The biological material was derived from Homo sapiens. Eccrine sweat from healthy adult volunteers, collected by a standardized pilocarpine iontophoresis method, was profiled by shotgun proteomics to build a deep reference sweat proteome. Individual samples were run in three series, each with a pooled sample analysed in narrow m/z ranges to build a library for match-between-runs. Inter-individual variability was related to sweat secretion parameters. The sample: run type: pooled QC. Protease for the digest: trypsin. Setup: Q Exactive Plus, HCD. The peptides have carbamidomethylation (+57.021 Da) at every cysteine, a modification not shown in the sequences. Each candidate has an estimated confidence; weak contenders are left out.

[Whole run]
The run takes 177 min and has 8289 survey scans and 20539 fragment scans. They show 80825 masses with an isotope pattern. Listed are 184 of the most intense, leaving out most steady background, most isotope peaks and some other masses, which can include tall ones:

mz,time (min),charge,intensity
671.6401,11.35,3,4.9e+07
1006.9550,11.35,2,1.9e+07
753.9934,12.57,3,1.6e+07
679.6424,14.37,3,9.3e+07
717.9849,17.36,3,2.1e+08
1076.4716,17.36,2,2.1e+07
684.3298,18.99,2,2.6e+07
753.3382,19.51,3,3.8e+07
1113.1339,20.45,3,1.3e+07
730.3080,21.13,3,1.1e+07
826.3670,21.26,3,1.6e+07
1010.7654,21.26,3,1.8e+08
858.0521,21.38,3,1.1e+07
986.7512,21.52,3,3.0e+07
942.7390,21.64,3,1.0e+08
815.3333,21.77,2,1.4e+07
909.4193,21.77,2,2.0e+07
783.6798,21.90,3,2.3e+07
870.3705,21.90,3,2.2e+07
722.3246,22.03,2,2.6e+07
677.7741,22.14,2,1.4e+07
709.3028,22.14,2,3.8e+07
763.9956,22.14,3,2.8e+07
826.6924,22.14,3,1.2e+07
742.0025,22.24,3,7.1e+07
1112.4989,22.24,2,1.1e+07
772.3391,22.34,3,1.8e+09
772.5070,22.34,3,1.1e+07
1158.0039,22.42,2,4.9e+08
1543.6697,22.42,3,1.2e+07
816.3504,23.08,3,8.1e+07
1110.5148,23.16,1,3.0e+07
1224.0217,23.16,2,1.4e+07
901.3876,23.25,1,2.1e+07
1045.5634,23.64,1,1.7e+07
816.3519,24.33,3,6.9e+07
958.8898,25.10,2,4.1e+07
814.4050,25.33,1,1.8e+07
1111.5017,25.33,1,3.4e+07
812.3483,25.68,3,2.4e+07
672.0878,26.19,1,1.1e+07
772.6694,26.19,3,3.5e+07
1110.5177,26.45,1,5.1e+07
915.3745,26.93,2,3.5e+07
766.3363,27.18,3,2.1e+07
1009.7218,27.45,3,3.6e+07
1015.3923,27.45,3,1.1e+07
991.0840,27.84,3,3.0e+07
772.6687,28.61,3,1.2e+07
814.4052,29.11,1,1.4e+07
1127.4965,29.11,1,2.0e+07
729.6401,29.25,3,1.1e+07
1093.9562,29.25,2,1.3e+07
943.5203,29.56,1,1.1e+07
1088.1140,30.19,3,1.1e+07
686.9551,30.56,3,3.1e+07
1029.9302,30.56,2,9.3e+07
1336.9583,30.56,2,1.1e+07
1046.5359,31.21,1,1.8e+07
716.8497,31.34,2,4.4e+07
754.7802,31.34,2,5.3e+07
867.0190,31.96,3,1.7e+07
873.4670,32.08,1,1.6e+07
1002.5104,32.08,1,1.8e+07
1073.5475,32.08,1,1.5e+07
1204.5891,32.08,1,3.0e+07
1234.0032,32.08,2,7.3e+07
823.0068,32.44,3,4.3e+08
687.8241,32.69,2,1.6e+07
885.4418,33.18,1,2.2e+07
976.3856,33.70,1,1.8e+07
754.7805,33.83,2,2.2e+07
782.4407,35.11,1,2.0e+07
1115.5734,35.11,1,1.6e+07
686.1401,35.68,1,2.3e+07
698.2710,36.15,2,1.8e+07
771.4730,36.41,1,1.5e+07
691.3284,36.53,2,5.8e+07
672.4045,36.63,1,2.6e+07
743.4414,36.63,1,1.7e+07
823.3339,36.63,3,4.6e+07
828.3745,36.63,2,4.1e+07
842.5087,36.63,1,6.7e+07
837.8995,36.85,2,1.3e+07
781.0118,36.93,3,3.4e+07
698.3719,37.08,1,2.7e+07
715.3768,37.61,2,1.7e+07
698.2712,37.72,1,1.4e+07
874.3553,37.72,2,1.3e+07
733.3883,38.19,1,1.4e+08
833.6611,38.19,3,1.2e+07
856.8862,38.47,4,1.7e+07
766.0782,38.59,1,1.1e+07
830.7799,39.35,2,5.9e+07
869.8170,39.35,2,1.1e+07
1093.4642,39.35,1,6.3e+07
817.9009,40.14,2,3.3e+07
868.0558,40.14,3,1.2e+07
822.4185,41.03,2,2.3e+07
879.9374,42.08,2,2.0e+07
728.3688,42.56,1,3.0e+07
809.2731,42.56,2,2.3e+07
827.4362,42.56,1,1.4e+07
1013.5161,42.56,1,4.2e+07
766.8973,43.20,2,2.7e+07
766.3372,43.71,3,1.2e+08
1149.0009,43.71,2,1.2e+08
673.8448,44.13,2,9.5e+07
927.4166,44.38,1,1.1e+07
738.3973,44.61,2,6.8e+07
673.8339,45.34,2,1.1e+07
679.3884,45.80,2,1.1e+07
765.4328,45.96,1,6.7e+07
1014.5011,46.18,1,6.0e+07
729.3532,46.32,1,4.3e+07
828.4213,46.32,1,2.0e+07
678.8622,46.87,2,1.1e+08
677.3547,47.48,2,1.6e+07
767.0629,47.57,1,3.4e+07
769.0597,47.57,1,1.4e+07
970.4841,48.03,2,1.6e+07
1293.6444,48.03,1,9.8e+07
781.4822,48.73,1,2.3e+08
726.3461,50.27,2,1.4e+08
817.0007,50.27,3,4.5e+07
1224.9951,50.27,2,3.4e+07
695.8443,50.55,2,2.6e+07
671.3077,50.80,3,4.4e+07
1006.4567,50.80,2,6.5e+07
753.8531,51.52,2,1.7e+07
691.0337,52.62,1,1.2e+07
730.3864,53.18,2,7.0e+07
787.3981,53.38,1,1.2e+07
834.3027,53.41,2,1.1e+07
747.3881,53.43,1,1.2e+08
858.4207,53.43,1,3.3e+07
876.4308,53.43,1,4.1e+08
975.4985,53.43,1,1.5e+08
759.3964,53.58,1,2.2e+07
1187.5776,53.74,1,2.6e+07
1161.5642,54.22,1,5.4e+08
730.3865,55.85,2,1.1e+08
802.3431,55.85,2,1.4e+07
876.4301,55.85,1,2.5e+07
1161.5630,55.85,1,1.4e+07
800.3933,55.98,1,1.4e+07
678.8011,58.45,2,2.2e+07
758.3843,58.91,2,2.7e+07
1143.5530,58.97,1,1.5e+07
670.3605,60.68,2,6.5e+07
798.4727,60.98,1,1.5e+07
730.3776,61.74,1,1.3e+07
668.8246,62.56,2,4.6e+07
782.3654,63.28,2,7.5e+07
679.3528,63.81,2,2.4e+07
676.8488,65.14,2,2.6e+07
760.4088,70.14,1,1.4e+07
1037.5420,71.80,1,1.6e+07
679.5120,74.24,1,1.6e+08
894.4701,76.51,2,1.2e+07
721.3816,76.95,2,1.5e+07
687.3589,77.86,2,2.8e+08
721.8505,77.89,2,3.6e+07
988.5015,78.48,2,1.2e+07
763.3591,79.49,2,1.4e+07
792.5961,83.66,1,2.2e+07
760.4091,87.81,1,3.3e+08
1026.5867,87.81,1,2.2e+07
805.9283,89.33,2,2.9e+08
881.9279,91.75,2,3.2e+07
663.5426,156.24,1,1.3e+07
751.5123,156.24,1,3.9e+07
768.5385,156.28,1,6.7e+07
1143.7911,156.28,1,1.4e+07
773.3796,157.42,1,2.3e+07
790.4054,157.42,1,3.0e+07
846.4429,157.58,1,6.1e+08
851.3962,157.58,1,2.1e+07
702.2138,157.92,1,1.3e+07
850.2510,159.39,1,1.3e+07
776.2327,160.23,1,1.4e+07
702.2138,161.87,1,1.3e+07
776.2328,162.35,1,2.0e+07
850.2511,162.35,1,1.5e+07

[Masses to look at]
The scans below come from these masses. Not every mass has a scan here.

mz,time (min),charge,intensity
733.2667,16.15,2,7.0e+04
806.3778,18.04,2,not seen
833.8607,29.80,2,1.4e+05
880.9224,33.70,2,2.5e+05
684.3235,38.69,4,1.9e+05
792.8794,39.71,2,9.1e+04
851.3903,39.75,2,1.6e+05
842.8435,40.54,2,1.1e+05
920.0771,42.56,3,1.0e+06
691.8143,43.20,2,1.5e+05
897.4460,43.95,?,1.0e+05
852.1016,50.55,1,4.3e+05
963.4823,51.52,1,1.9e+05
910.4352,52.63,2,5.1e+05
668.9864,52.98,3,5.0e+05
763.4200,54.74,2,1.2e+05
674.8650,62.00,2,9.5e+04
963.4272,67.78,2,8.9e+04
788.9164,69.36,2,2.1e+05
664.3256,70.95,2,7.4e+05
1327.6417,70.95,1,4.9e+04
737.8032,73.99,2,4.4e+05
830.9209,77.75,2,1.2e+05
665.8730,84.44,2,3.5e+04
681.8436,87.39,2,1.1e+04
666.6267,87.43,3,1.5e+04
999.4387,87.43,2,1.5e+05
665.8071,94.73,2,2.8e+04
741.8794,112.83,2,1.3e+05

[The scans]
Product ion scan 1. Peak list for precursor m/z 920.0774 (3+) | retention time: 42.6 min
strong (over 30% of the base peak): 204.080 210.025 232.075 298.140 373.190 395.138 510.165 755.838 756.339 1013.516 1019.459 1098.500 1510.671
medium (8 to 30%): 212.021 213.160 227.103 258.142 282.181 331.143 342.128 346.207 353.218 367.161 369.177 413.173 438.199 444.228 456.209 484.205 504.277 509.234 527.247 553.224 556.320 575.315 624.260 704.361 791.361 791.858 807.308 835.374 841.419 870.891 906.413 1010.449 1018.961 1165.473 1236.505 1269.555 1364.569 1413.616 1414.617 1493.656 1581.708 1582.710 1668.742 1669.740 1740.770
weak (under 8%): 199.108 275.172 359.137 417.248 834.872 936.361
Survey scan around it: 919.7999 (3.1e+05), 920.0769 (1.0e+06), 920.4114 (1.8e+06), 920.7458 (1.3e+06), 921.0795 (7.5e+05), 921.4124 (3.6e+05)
Peptide call: LVCAYDPEAASAPGSGNPCHEASAAQK
How sure: 0.99
Competing matches: none in contention
Fragment matches:
199.11	int PE-CO
204.08	int CA-CO
213.16	b2
227.10	int PE
232.08	int CA
258.14	y2-NH3
275.17	y2
298.14	int PEA
331.14	int VCA
342.13	int DPE
346.21	y3
369.18	int PEAA
373.19	b3
395.14	int CAY
417.25	y4
444.23	b4
456.21	int PEAAS
504.28	y5
510.17	int CAYD
527.25	int PEAASA
575.32	y6
704.36	y7
755.84	y15^2
756.34	y15^2+i
791.36	y16^2
791.86	y16^2+i
834.87	y17^2
835.37	y17^2+i
841.42	y8
1010.45	y21-NH3^2
1018.96	y21^2
1019.46	b9
1098.50	y10
1269.56	y12
1413.62	y14
1414.62	y14+i
1493.66	y15-NH3
1510.67	y15
1581.71	y16
1582.71	y16+i
1668.74	y17
1669.74	y17+i
1740.77	b18-NH3

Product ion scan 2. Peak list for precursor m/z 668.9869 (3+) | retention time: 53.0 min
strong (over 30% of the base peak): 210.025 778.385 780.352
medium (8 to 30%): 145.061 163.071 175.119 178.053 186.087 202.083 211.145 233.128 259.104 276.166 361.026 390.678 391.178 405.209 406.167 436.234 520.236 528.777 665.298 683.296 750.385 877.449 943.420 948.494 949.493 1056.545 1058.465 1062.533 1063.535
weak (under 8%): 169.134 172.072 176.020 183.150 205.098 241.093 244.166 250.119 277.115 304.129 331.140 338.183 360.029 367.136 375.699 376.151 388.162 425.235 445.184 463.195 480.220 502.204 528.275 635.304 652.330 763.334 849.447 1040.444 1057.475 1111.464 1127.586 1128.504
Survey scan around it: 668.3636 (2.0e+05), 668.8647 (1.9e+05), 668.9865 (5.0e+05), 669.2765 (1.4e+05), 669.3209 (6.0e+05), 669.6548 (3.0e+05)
Peptide call: ANLHGGDLVANYPYDETR
How sure: 0.99
Competing matches: none in contention
Fragment matches:
175.12	y1
186.09	b2
276.17	y2
367.14	int HGGD
376.15	int PYD
390.68	y6^2
405.21	y3
436.23	b4
520.24	y4
665.30	b7
683.30	y5
750.39	a8
763.33	y6-NH3
778.39	b8
780.35	y6
877.45	b9
943.42	y7
948.49	b10
949.49	b10+i
1040.44	y8-NH3
1057.48	y8
1062.53	b11
1063.54	b11+i
1111.46	y9-NH3
1128.50	y9

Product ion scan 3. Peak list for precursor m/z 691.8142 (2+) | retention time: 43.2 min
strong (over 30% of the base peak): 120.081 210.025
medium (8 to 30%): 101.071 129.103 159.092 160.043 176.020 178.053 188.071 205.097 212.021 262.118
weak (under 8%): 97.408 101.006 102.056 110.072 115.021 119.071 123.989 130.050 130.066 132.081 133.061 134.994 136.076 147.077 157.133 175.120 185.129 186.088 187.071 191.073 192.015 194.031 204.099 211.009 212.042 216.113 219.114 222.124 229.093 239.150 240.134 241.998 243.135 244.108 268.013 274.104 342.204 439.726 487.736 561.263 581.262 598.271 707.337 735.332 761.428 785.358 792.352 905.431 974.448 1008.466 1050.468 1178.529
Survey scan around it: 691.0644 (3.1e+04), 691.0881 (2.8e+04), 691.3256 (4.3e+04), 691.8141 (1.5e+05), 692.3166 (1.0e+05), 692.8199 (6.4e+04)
Peptide call: FGQGAHHGLSEGW
How sure: 0.99
Competing matches: none in contention
Fragment matches:
101.07	imm(Q)
102.06	imm(E)
110.07	imm(H)
120.08	imm(F)
159.09	imm(W)
205.10	b2
244.11	y2-H2O
262.12	y2
274.10	int SEG
487.74	b10-H2O^2
561.26	b11^2
581.26	b12-NH3^2
598.27	b6
707.34	a7
735.33	b7
785.36	y7
792.35	b8
905.43	b9
974.45	b10-H2O
1050.47	y10
1178.53	b12

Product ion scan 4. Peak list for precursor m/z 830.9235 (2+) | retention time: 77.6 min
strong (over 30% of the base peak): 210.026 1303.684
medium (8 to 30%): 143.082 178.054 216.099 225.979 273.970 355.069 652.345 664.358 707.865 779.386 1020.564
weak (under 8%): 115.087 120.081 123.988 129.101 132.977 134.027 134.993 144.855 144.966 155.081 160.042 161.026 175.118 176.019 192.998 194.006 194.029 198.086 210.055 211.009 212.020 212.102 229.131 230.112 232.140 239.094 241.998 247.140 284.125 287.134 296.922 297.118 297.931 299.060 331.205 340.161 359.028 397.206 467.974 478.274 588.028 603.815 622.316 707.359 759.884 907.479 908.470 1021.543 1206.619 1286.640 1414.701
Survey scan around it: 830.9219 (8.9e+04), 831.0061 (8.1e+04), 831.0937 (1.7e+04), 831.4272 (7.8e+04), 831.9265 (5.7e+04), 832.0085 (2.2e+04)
Peptide call: AASQPGELKDWFVGR
How sure: 0.99
Competing matches: none in contention
Fragment matches:
115.09	a2
120.08	imm(F)
143.08	b2
155.08	int PG
175.12	y1
198.09	int SQ-H2O
212.10	b3-H2O
216.10	int SQ
230.11	b3
232.14	y2
284.13	int PGE
287.13	int ASQ
331.21	y3
340.16	b4-H2O
397.21	int PGEL
478.27	y4
603.82	y10^2
652.35	y11^2
664.36	y5
707.36	y12-H2O^2
707.87	y12-NH3^2
759.88	y13^2
779.39	y6
907.48	y7
1020.56	y8
1206.62	y10
1286.64	y11-NH3
1303.68	y11
1414.70	y12-NH3

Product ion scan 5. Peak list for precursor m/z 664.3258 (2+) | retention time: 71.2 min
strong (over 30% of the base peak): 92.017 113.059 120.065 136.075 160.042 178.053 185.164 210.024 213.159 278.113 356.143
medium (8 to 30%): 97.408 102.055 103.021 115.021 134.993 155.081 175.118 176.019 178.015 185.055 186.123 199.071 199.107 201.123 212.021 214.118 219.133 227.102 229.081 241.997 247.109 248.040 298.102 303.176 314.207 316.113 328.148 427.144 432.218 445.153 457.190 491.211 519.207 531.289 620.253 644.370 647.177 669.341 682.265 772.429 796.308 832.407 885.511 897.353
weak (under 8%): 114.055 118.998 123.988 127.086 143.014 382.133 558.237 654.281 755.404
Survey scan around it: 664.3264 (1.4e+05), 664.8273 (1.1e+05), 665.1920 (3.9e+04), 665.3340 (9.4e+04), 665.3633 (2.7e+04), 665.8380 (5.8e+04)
Peptide call: IVTPEEYYNVT
How sure: 0.85
Competing matches: none in contention
Fragment matches:
102.06	y1-H2O
120.07	y1
136.08	imm(Y)
185.16	a2
201.12	y2-H2O
213.16	b2
219.13	y2
314.21	b3
328.15	int TPE
356.14	int PEE
457.19	int TPEE
519.21	int PEEY
669.34	b6
682.27	int PEEYY
796.31	int PEEYYN
832.41	b7

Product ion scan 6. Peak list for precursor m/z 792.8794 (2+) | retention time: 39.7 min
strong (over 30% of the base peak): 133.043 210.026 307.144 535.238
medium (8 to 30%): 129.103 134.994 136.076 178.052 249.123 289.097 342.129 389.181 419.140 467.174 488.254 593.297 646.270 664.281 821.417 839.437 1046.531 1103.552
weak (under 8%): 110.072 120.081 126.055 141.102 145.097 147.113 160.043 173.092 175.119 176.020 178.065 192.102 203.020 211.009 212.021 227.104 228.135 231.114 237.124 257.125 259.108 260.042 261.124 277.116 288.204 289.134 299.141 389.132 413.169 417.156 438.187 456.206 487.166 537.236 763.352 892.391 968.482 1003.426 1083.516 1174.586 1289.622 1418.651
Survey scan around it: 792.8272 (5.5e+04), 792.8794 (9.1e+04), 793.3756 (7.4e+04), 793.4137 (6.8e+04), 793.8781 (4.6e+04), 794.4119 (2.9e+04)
Peptide call: TATDLDEPDTLHTR
How sure: 0.60
Competing matches: none in contention
Fragment matches:
110.07	imm(H)
145.10	a2
173.09	b2
175.12	y1
839.44	y7
968.48	y8
1083.52	y9

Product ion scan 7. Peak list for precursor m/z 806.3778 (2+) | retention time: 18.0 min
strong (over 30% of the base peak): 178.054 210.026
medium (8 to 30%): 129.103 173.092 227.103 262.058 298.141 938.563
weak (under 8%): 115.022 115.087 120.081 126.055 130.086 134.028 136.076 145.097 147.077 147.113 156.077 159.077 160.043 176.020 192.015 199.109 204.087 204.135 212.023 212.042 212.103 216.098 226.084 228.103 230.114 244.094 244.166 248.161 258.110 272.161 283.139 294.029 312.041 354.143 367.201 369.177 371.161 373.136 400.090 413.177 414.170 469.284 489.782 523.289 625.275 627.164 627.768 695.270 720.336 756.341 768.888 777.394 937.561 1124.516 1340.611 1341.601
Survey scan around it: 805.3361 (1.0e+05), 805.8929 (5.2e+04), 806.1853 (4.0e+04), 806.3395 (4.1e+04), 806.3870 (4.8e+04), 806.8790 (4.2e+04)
Peptide call: TAVSEKDDQDGAFTK
How sure: 0.80
Competing matches: none in contention
Fragment matches:
120.08	imm(F)
129.10	y1-H2O
130.09	y1-NH3
145.10	a2
147.11	y1
173.09	b2
244.17	a3
248.16	y2
272.16	b3
523.29	y5
720.34	y13^2
1124.52	y10

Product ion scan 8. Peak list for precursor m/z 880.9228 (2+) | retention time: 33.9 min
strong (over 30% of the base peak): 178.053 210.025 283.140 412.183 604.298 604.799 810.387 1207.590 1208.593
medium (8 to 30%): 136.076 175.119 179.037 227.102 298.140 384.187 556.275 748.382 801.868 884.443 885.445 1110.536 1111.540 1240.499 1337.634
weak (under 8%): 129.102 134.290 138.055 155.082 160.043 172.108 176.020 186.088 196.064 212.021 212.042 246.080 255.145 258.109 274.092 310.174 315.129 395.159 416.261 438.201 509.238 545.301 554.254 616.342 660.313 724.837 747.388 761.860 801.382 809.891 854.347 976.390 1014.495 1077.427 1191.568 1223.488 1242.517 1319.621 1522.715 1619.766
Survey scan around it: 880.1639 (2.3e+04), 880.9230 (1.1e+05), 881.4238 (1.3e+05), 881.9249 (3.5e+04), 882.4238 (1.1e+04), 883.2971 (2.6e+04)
Peptide call: AAPGQEPPEHMAELQR
How sure: 0.99
Competing matches: none in contention
Fragment matches:
175.12	y1
416.26	y3
545.30	y4
554.25	b6
604.30	y10^2
616.34	y5
660.31	y11-NH3^2
747.39	y6
801.38	y14-NH3^2
809.89	y14^2
884.44	y7
885.45	y7+i
1110.54	y9
1207.59	y10
1319.62	y11-NH3

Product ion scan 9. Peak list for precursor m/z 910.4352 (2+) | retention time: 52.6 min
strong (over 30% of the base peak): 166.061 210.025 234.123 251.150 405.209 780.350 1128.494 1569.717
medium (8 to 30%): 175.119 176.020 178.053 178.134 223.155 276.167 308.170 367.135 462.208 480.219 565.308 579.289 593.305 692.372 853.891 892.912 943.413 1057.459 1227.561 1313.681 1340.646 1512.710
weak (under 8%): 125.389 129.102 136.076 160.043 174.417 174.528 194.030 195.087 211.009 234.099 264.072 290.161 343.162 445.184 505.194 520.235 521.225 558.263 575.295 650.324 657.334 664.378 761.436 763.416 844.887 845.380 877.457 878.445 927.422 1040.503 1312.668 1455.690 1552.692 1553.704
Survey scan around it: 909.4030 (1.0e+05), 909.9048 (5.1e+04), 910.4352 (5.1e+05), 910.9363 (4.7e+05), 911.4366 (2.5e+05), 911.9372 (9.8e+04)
Against scan 2, the neutral mass is about 185.08 Da lighter. Recurring here: scan 2's y1, y2, y3, y4, y6, y7, y8 and y9. Moved by the same mass: that scan's b4 to 251.15 (b2 here), b7 to 480.22 (b5 here), b8 to 593.31 (b6 here), b9 to 692.37 (b7 here), b10 to 763.42 (b8 here).
Peptide call: LHGGDLVANYPYDETR
How sure: 0.99
Competing matches: none in contention
Fragment matches:
136.08	imm(Y)
175.12	y1
195.09	int HG
223.16	a2
251.15	b2
276.17	y2
290.16	b3-H2O
308.17	b3
343.16	int GGDL
367.14	int HGGD
405.21	y3
462.21	b5-H2O
480.22	b5
505.19	int PYDE
520.24	y4
565.31	a6
575.30	b6-H2O
593.31	b6
664.38	a7
692.37	b7
763.42	b8
780.35	y6
844.89	y15-H2O^2
845.38	y15-NH3^2
853.89	y15^2
877.46	b9
943.41	y7
1057.46	y8
1128.49	y9
1227.56	y10
1340.65	y11
1552.69	y14-NH3
1553.70	y14-NH3+i
1569.72	y14

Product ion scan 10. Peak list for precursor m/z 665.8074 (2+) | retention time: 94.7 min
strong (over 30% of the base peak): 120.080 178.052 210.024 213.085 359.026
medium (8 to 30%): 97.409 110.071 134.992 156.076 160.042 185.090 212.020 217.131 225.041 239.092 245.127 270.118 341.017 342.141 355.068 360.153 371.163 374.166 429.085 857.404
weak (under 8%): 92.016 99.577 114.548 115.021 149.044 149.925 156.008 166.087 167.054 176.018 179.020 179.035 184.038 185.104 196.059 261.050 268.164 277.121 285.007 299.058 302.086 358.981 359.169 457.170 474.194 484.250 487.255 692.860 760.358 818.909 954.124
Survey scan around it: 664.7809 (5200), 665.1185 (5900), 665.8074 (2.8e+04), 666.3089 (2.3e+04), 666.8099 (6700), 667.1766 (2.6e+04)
Peptide call: DPFNPFELTNH
How sure: 0.99
Competing matches: none in contention
Fragment matches:
110.07	imm(H)
120.08	imm(F)
156.08	y1
185.09	a2
213.09	b2
270.12	y2
342.14	b3-H2O
359.17	int PFN
360.15	b3
371.16	y3
374.17	int PFE
457.17	b4-NH3
474.19	b4
484.25	y4
487.26	int PFEL
760.36	y6
857.40	y7

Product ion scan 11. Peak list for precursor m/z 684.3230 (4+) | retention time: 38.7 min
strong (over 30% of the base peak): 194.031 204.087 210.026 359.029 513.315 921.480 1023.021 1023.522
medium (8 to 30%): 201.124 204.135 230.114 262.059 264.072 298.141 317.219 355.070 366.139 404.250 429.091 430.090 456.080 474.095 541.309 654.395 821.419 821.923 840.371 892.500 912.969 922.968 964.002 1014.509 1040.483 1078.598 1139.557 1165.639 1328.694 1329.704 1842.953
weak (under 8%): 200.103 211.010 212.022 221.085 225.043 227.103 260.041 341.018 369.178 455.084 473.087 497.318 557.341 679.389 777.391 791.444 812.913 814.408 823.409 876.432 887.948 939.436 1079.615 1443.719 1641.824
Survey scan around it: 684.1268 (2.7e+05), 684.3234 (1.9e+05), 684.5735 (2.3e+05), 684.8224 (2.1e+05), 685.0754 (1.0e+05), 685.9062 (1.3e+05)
Peptide call: TVAQN[+892.3172]YSSVTHLHSIGK
How sure: 0.90
Competing matches: none in contention
Fragment matches:
201.12	b2
204.09	ox HexNAc
204.14	y2
317.22	y3
366.14	ox HexHexNAc
404.25	y4
541.31	y5
654.40	y6
777.39	y14-NH3^2
791.44	y7
812.91	y15-NH3^2
821.42	y15^2
821.92	y15^2+i
892.50	y8
921.48	Y0^2
1023.02	Y1^2
1023.52	Y1^2+i
1078.60	y10
1165.64	y11
1328.69	y12
1329.70	y12+i
1641.82	y15

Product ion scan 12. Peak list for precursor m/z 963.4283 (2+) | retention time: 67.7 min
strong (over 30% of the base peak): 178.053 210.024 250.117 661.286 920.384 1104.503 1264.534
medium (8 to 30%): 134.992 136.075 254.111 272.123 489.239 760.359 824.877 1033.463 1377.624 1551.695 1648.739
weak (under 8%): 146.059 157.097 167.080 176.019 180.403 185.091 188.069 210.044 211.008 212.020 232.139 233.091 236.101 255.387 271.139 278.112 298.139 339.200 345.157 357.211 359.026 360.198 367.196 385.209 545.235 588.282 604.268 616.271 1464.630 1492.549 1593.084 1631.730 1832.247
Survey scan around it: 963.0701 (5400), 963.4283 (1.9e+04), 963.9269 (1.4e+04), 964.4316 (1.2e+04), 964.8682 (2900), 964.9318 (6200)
Peptide call: NYPSSLCALCVGDEQGR
How sure: 0.99
Competing matches: none in contention
Fragment matches:
136.08	imm(Y)
157.10	int VG
167.08	int PS-H2O
185.09	int PS
232.14	y2
250.12	a2
254.11	int PSS-H2O
272.12	int PSS
278.11	b2
345.16	int LCA
360.20	y3
385.21	int PSSL
489.24	y4
545.24	int PSSLC
604.27	y5
616.27	int PSSLCA
661.29	y6
760.36	y7
824.88	y15^2
920.38	y8
1033.46	y9
1104.50	y10
1264.53	y11
1377.62	y12
1464.63	y13
1551.70	y14
1631.73	y15-NH3
1648.74	y15

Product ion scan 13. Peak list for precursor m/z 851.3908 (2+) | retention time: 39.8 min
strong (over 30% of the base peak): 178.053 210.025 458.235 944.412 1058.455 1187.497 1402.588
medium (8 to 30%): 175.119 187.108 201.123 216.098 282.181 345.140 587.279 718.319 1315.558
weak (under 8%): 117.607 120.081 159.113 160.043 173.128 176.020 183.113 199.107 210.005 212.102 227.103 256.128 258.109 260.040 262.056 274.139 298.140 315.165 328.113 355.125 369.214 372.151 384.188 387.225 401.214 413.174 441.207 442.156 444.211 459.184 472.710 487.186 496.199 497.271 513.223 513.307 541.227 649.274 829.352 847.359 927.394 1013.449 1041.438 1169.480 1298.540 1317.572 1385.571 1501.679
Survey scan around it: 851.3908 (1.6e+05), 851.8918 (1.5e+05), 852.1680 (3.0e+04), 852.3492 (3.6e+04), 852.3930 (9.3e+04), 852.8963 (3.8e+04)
Peptide call: LSVSQENPEMEGPER
How sure: 0.99
Competing matches: none in contention
Fragment matches:
159.11	int SV-CO
173.13	a2
175.12	y1
183.11	b2-H2O
187.11	int SV
199.11	int PE-CO
201.12	b2
212.10	int NP
216.10	int SQ
227.10	int PE
256.13	int SVS-H2O
258.11	int QE
274.14	int SVS
282.18	b3-H2O
315.17	int VSQ
345.14	int SQE
369.21	b4-H2O
372.15	int QEN
384.19	y3-NH3
387.23	b4
401.21	y3
441.21	y4-NH3
444.21	int VSQE
458.24	y4
459.18	int SQEN
472.71	y8^2
487.19	int PEME
497.27	b5-H2O
587.28	y5
649.27	y11-H2O^2
718.32	y6
829.35	y7-H2O
847.36	y7
927.39	y8-NH3
944.41	y8
1041.44	y9-NH3
1058.46	y9
1169.48	y10-H2O
1187.50	y10
1298.54	y11-NH3
1315.56	y11
1385.57	y12-NH3
1402.59	y12

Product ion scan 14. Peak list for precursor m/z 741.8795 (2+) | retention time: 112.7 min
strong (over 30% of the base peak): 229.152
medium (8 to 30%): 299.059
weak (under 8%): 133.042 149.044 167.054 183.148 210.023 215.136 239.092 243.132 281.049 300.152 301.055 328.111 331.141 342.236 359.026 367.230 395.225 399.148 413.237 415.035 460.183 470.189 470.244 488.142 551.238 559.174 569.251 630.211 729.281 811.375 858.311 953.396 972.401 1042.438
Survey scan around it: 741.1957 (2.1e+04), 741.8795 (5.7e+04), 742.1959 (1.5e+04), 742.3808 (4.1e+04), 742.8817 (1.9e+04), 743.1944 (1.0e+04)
Peptide call: ELGICPDDAAVIPI
How sure: 0.90
Competing matches: none in contention
Fragment matches:
133.04	imm(C(cam))
215.14	a2
229.15	y2
243.13	b2
300.15	b3
328.11	int PDD
331.14	int GIC
342.24	y3
395.23	b4-H2O
399.15	int PDDA
413.24	b4
488.14	int CPDD
569.25	int PDDAAV
953.40	b9-H2O
1042.44	b10

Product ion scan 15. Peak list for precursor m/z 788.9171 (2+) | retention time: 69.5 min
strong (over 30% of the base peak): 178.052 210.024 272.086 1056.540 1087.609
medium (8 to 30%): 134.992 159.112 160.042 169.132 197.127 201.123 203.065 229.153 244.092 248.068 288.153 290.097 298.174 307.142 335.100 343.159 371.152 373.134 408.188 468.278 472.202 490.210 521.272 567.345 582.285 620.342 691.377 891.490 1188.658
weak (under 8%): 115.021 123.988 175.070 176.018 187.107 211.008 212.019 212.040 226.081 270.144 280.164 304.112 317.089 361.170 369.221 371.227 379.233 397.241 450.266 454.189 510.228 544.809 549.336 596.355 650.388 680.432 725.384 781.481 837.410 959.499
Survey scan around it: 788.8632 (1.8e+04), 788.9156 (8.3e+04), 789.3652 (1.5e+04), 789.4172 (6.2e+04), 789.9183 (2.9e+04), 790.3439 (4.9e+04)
Peptide call: SDSVTPVTVAVITCK
How sure: 0.99
Competing matches: none in contention
Fragment matches:
159.11	int SV-CO
169.13	int PV-CO
175.07	a2
187.11	int SV
197.13	int PV
201.12	int VT
203.07	b2
270.14	int SVT-H2O
272.09	b3-H2O
280.16	int VTP-H2O
288.15	int SVT
290.10	b3
298.17	int VTP
307.14	y2
371.15	b4-H2O
371.23	int VTVA
397.24	int VTPV
408.19	y3
468.28	int PVTVA
472.20	b5-H2O
490.21	b5
521.27	y4
567.35	int PVTVAV
620.34	y5
691.38	y6
891.49	y8
1056.54	b11
1087.61	y10
1188.66	y11

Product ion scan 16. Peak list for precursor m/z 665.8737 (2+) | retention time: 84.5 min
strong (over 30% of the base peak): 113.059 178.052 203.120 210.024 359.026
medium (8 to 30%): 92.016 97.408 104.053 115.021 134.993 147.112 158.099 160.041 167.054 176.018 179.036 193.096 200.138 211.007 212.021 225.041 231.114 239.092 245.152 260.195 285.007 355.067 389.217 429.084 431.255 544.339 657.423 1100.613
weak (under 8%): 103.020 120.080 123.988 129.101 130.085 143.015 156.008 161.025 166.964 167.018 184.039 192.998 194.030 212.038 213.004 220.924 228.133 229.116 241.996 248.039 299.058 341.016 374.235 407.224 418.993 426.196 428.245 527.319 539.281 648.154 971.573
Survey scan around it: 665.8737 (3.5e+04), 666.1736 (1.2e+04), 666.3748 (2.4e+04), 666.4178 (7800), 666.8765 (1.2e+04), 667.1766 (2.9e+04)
Peptide call: MVEGSGLLLGNLK
How sure: 0.99
Competing matches: none in contention
Fragment matches:
104.05	imm(M)
129.10	y1-H2O
130.09	y1-NH3
147.11	y1
203.12	a2
231.11	b2
260.20	y2
374.24	y3
431.26	y4
527.32	y5-NH3
544.34	y5
657.42	y6
971.57	y10
1100.61	y11

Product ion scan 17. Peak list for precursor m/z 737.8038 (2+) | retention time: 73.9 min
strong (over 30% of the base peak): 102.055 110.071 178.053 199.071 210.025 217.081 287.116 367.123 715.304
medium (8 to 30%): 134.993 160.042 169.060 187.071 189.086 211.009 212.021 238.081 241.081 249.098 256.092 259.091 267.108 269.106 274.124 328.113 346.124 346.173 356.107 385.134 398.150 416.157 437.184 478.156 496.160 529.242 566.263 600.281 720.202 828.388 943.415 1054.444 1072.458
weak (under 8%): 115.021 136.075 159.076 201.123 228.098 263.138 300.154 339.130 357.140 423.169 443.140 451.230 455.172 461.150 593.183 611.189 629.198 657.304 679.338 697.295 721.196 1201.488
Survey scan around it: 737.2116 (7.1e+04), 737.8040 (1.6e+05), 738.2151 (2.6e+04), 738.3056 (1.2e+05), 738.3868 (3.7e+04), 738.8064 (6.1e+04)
Peptide call: EGSEEDLDALEHM
How sure: 0.99
Competing matches: none in contention
Fragment matches:
102.06	a1
110.07	imm(H)
159.08	a2
169.06	b2-H2O
187.07	b2
189.09	int SE-CO
199.07	int SE-H2O
217.08	int SE
241.08	int EE-H2O
249.10	int EH-H2O
256.09	b3-H2O
259.09	int EE
267.11	int EH
269.11	y2-H2O
287.12	y2
300.15	int LDA
328.11	int SEE-H2O
346.12	int SEE
385.13	b4-H2O
398.15	y3-H2O
416.16	y3
451.23	int ALEH
461.15	int SEED
529.24	y4
600.28	y5
629.20	b6-H2O
697.30	y6-H2O
715.30	y6
828.39	y7
943.42	y8
1054.44	y9-H2O
1072.46	y9
1201.49	y10

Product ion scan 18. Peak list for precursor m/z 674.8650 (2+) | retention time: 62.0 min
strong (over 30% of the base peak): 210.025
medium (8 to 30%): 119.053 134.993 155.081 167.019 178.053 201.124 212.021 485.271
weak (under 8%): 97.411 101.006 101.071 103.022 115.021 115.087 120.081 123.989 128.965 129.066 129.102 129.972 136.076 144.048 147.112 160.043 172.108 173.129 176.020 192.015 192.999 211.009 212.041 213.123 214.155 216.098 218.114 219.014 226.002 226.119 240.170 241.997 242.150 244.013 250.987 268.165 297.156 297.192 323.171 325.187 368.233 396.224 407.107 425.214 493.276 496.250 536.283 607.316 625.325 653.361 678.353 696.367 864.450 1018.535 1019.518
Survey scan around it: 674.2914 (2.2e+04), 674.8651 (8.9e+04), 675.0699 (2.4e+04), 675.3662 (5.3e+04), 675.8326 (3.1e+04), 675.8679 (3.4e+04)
Peptide call: SLAGPAGAAPAPGLGAA
How sure: 0.85
Competing matches: none in contention
Fragment matches:
173.13	a2
201.12	b2
218.11	y3
485.27	y6
536.28	b7-H2O
607.32	b8-H2O
625.33	b8
653.36	y8
678.35	b9-H2O
696.37	b9
864.45	b11
1018.54	b13

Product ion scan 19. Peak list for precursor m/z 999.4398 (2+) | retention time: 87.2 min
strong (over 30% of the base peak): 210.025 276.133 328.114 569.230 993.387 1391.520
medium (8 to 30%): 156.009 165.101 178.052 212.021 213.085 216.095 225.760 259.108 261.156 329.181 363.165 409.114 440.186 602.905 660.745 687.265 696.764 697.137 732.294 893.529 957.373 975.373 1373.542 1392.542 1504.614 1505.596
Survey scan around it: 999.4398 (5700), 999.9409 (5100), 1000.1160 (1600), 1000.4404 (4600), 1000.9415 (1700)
Peptide call: SGSAHEYSSSPDDAIFQSL
How sure: 0.90
Competing matches: none in contention
Fragment matches:
216.10	int GSA
328.11	int PDD
329.18	y3-H2O
363.17	int FQS
440.19	b5
569.23	b6
660.75	b13^2
687.27	b14-H2O^2
732.29	b7
975.37	b10-H2O
993.39	b10
1373.54	b14-H2O
1391.52	b14
1504.61	b15

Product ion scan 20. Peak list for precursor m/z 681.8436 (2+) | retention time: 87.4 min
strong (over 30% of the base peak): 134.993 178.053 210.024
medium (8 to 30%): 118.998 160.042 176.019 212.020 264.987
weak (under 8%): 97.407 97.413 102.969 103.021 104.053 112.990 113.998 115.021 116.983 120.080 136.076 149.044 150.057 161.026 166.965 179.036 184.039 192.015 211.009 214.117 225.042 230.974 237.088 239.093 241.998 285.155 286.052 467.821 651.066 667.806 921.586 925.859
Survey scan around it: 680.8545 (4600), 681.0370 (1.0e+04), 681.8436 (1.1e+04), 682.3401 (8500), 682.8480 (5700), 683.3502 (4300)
Peptide call: VNAVNPTVVMTSM
How sure: 0.40
Competing matches: none in contention
Fragment matches:
104.05	imm(M)
150.06	y1
214.12	b2
237.09	y2
285.16	b3

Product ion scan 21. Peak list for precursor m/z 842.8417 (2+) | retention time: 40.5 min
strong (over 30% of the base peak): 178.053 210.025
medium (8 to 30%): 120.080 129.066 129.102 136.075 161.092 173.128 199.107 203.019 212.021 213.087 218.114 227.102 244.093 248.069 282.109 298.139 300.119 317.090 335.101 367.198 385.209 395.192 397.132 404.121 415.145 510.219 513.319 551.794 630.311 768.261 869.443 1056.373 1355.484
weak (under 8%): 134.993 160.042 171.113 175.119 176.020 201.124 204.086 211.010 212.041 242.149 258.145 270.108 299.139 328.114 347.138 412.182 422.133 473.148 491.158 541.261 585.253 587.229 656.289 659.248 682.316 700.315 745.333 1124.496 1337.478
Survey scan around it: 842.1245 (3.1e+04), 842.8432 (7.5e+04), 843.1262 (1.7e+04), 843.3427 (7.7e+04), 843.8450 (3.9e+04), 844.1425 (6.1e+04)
Peptide call: SCSSSCVATDPDSIGAA
How sure: 0.99
Competing matches: none in contention
Fragment matches:
161.09	y2
218.11	y3
248.07	b2
317.09	b3-H2O
335.10	b3
404.12	b4-H2O
422.13	b4
491.16	b5-H2O
630.31	y7
745.33	y8
768.26	b7

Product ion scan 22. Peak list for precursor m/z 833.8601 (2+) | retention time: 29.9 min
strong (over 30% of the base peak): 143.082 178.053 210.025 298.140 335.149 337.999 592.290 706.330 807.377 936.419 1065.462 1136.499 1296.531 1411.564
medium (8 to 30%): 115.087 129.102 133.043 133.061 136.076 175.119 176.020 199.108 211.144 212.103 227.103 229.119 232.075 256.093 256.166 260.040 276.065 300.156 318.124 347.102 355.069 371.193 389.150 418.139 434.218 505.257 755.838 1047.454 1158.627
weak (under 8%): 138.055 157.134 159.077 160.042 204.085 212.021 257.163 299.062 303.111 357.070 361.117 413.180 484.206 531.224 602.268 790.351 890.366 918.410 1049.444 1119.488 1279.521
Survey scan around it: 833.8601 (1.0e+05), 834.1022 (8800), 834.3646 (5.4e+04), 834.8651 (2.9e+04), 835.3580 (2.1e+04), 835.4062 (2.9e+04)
Peptide call: AALDCAEETNSAVCR
How sure: 0.99
Competing matches: none in contention
Fragment matches:
115.09	a2
133.04	imm(C(cam))
143.08	b2
159.08	int SA
175.12	y1
229.12	int LD
232.08	int CA
256.17	b3
276.07	int DC
300.16	int ALD
318.12	y2-NH3
335.15	y2
347.10	int DCA
361.12	int CAE
371.19	b4
389.15	int LDC
434.22	y3
505.26	y4
531.22	b5
592.29	y5
706.33	y6
790.35	y7-NH3
807.38	y7
918.41	y8-H2O
936.42	y8
1047.45	y9-H2O
1065.46	y9
1136.50	y10
1296.53	y11
1411.56	y12

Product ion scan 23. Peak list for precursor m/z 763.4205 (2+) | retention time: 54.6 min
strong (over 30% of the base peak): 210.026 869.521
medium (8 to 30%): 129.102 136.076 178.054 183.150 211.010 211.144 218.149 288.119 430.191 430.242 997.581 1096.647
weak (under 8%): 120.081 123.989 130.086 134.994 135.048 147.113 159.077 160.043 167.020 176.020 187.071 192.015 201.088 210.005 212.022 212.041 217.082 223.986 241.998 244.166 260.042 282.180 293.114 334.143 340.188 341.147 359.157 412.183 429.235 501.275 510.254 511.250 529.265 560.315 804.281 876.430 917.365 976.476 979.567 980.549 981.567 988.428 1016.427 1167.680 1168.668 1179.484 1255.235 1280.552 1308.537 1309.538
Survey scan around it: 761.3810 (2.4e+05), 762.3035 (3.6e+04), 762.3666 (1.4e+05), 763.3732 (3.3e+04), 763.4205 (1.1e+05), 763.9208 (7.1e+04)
Peptide call: SEAAAVQPVIGISQR
How sure: 0.99
Competing matches: none in contention
Fragment matches:
217.08	b2
288.12	b3
341.15	b4-H2O
359.16	b4
412.18	b5-H2O
430.19	b5
511.25	b6-H2O
529.27	b6
560.32	y5
869.52	y8
979.57	y9-H2O
980.55	y9-NH3
997.58	y9
1096.65	y10
1167.68	y11

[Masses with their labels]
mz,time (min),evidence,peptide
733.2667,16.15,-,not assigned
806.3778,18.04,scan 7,TAVSEKDDQDGAFTK (uncertain)
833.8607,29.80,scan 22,AALDCAEETNSAVCR
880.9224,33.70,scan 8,AAPGQEPPEHMAELQR
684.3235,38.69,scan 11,TVAQN[+892.3172]YSSVTHLHSIGK
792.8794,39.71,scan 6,TATDLDEPDTLHTR (uncertain)
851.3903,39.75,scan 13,LSVSQENPEMEGPER
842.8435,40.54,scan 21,SCSSSCVATDPDSIGAA
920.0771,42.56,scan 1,LVCAYDPEAASAPGSGNPCHEASAAQK
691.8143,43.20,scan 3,FGQGAHHGLSEGW
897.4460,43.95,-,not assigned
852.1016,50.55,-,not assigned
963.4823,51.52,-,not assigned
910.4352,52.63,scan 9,LHGGDLVANYPYDETR
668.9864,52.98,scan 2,ANLHGGDLVANYPYDETR
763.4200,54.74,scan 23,SEAAAVQPVIGISQR
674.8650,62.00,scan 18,SLAGPAGAAPAPGLGAA
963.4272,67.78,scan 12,NYPSSLCALCVGDEQGR
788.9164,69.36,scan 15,SDSVTPVTVAVITCK
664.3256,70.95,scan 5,IVTPEEYYNVT
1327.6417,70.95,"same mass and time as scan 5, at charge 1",IVTPEEYYNVT
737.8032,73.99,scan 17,EGSEEDLDALEHM
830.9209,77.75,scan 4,AASQPGELKDWFVGR
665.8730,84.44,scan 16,MVEGSGLLLGNLK
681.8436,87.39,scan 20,VNAVNPTVVMTSM (only a guess)
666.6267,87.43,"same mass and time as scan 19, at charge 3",SGSAHEYSSSPDDAIFQSL
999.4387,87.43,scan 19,SGSAHEYSSSPDDAIFQSL
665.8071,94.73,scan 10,DPFNPFELTNH
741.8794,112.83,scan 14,ELGICPDDAAVIPI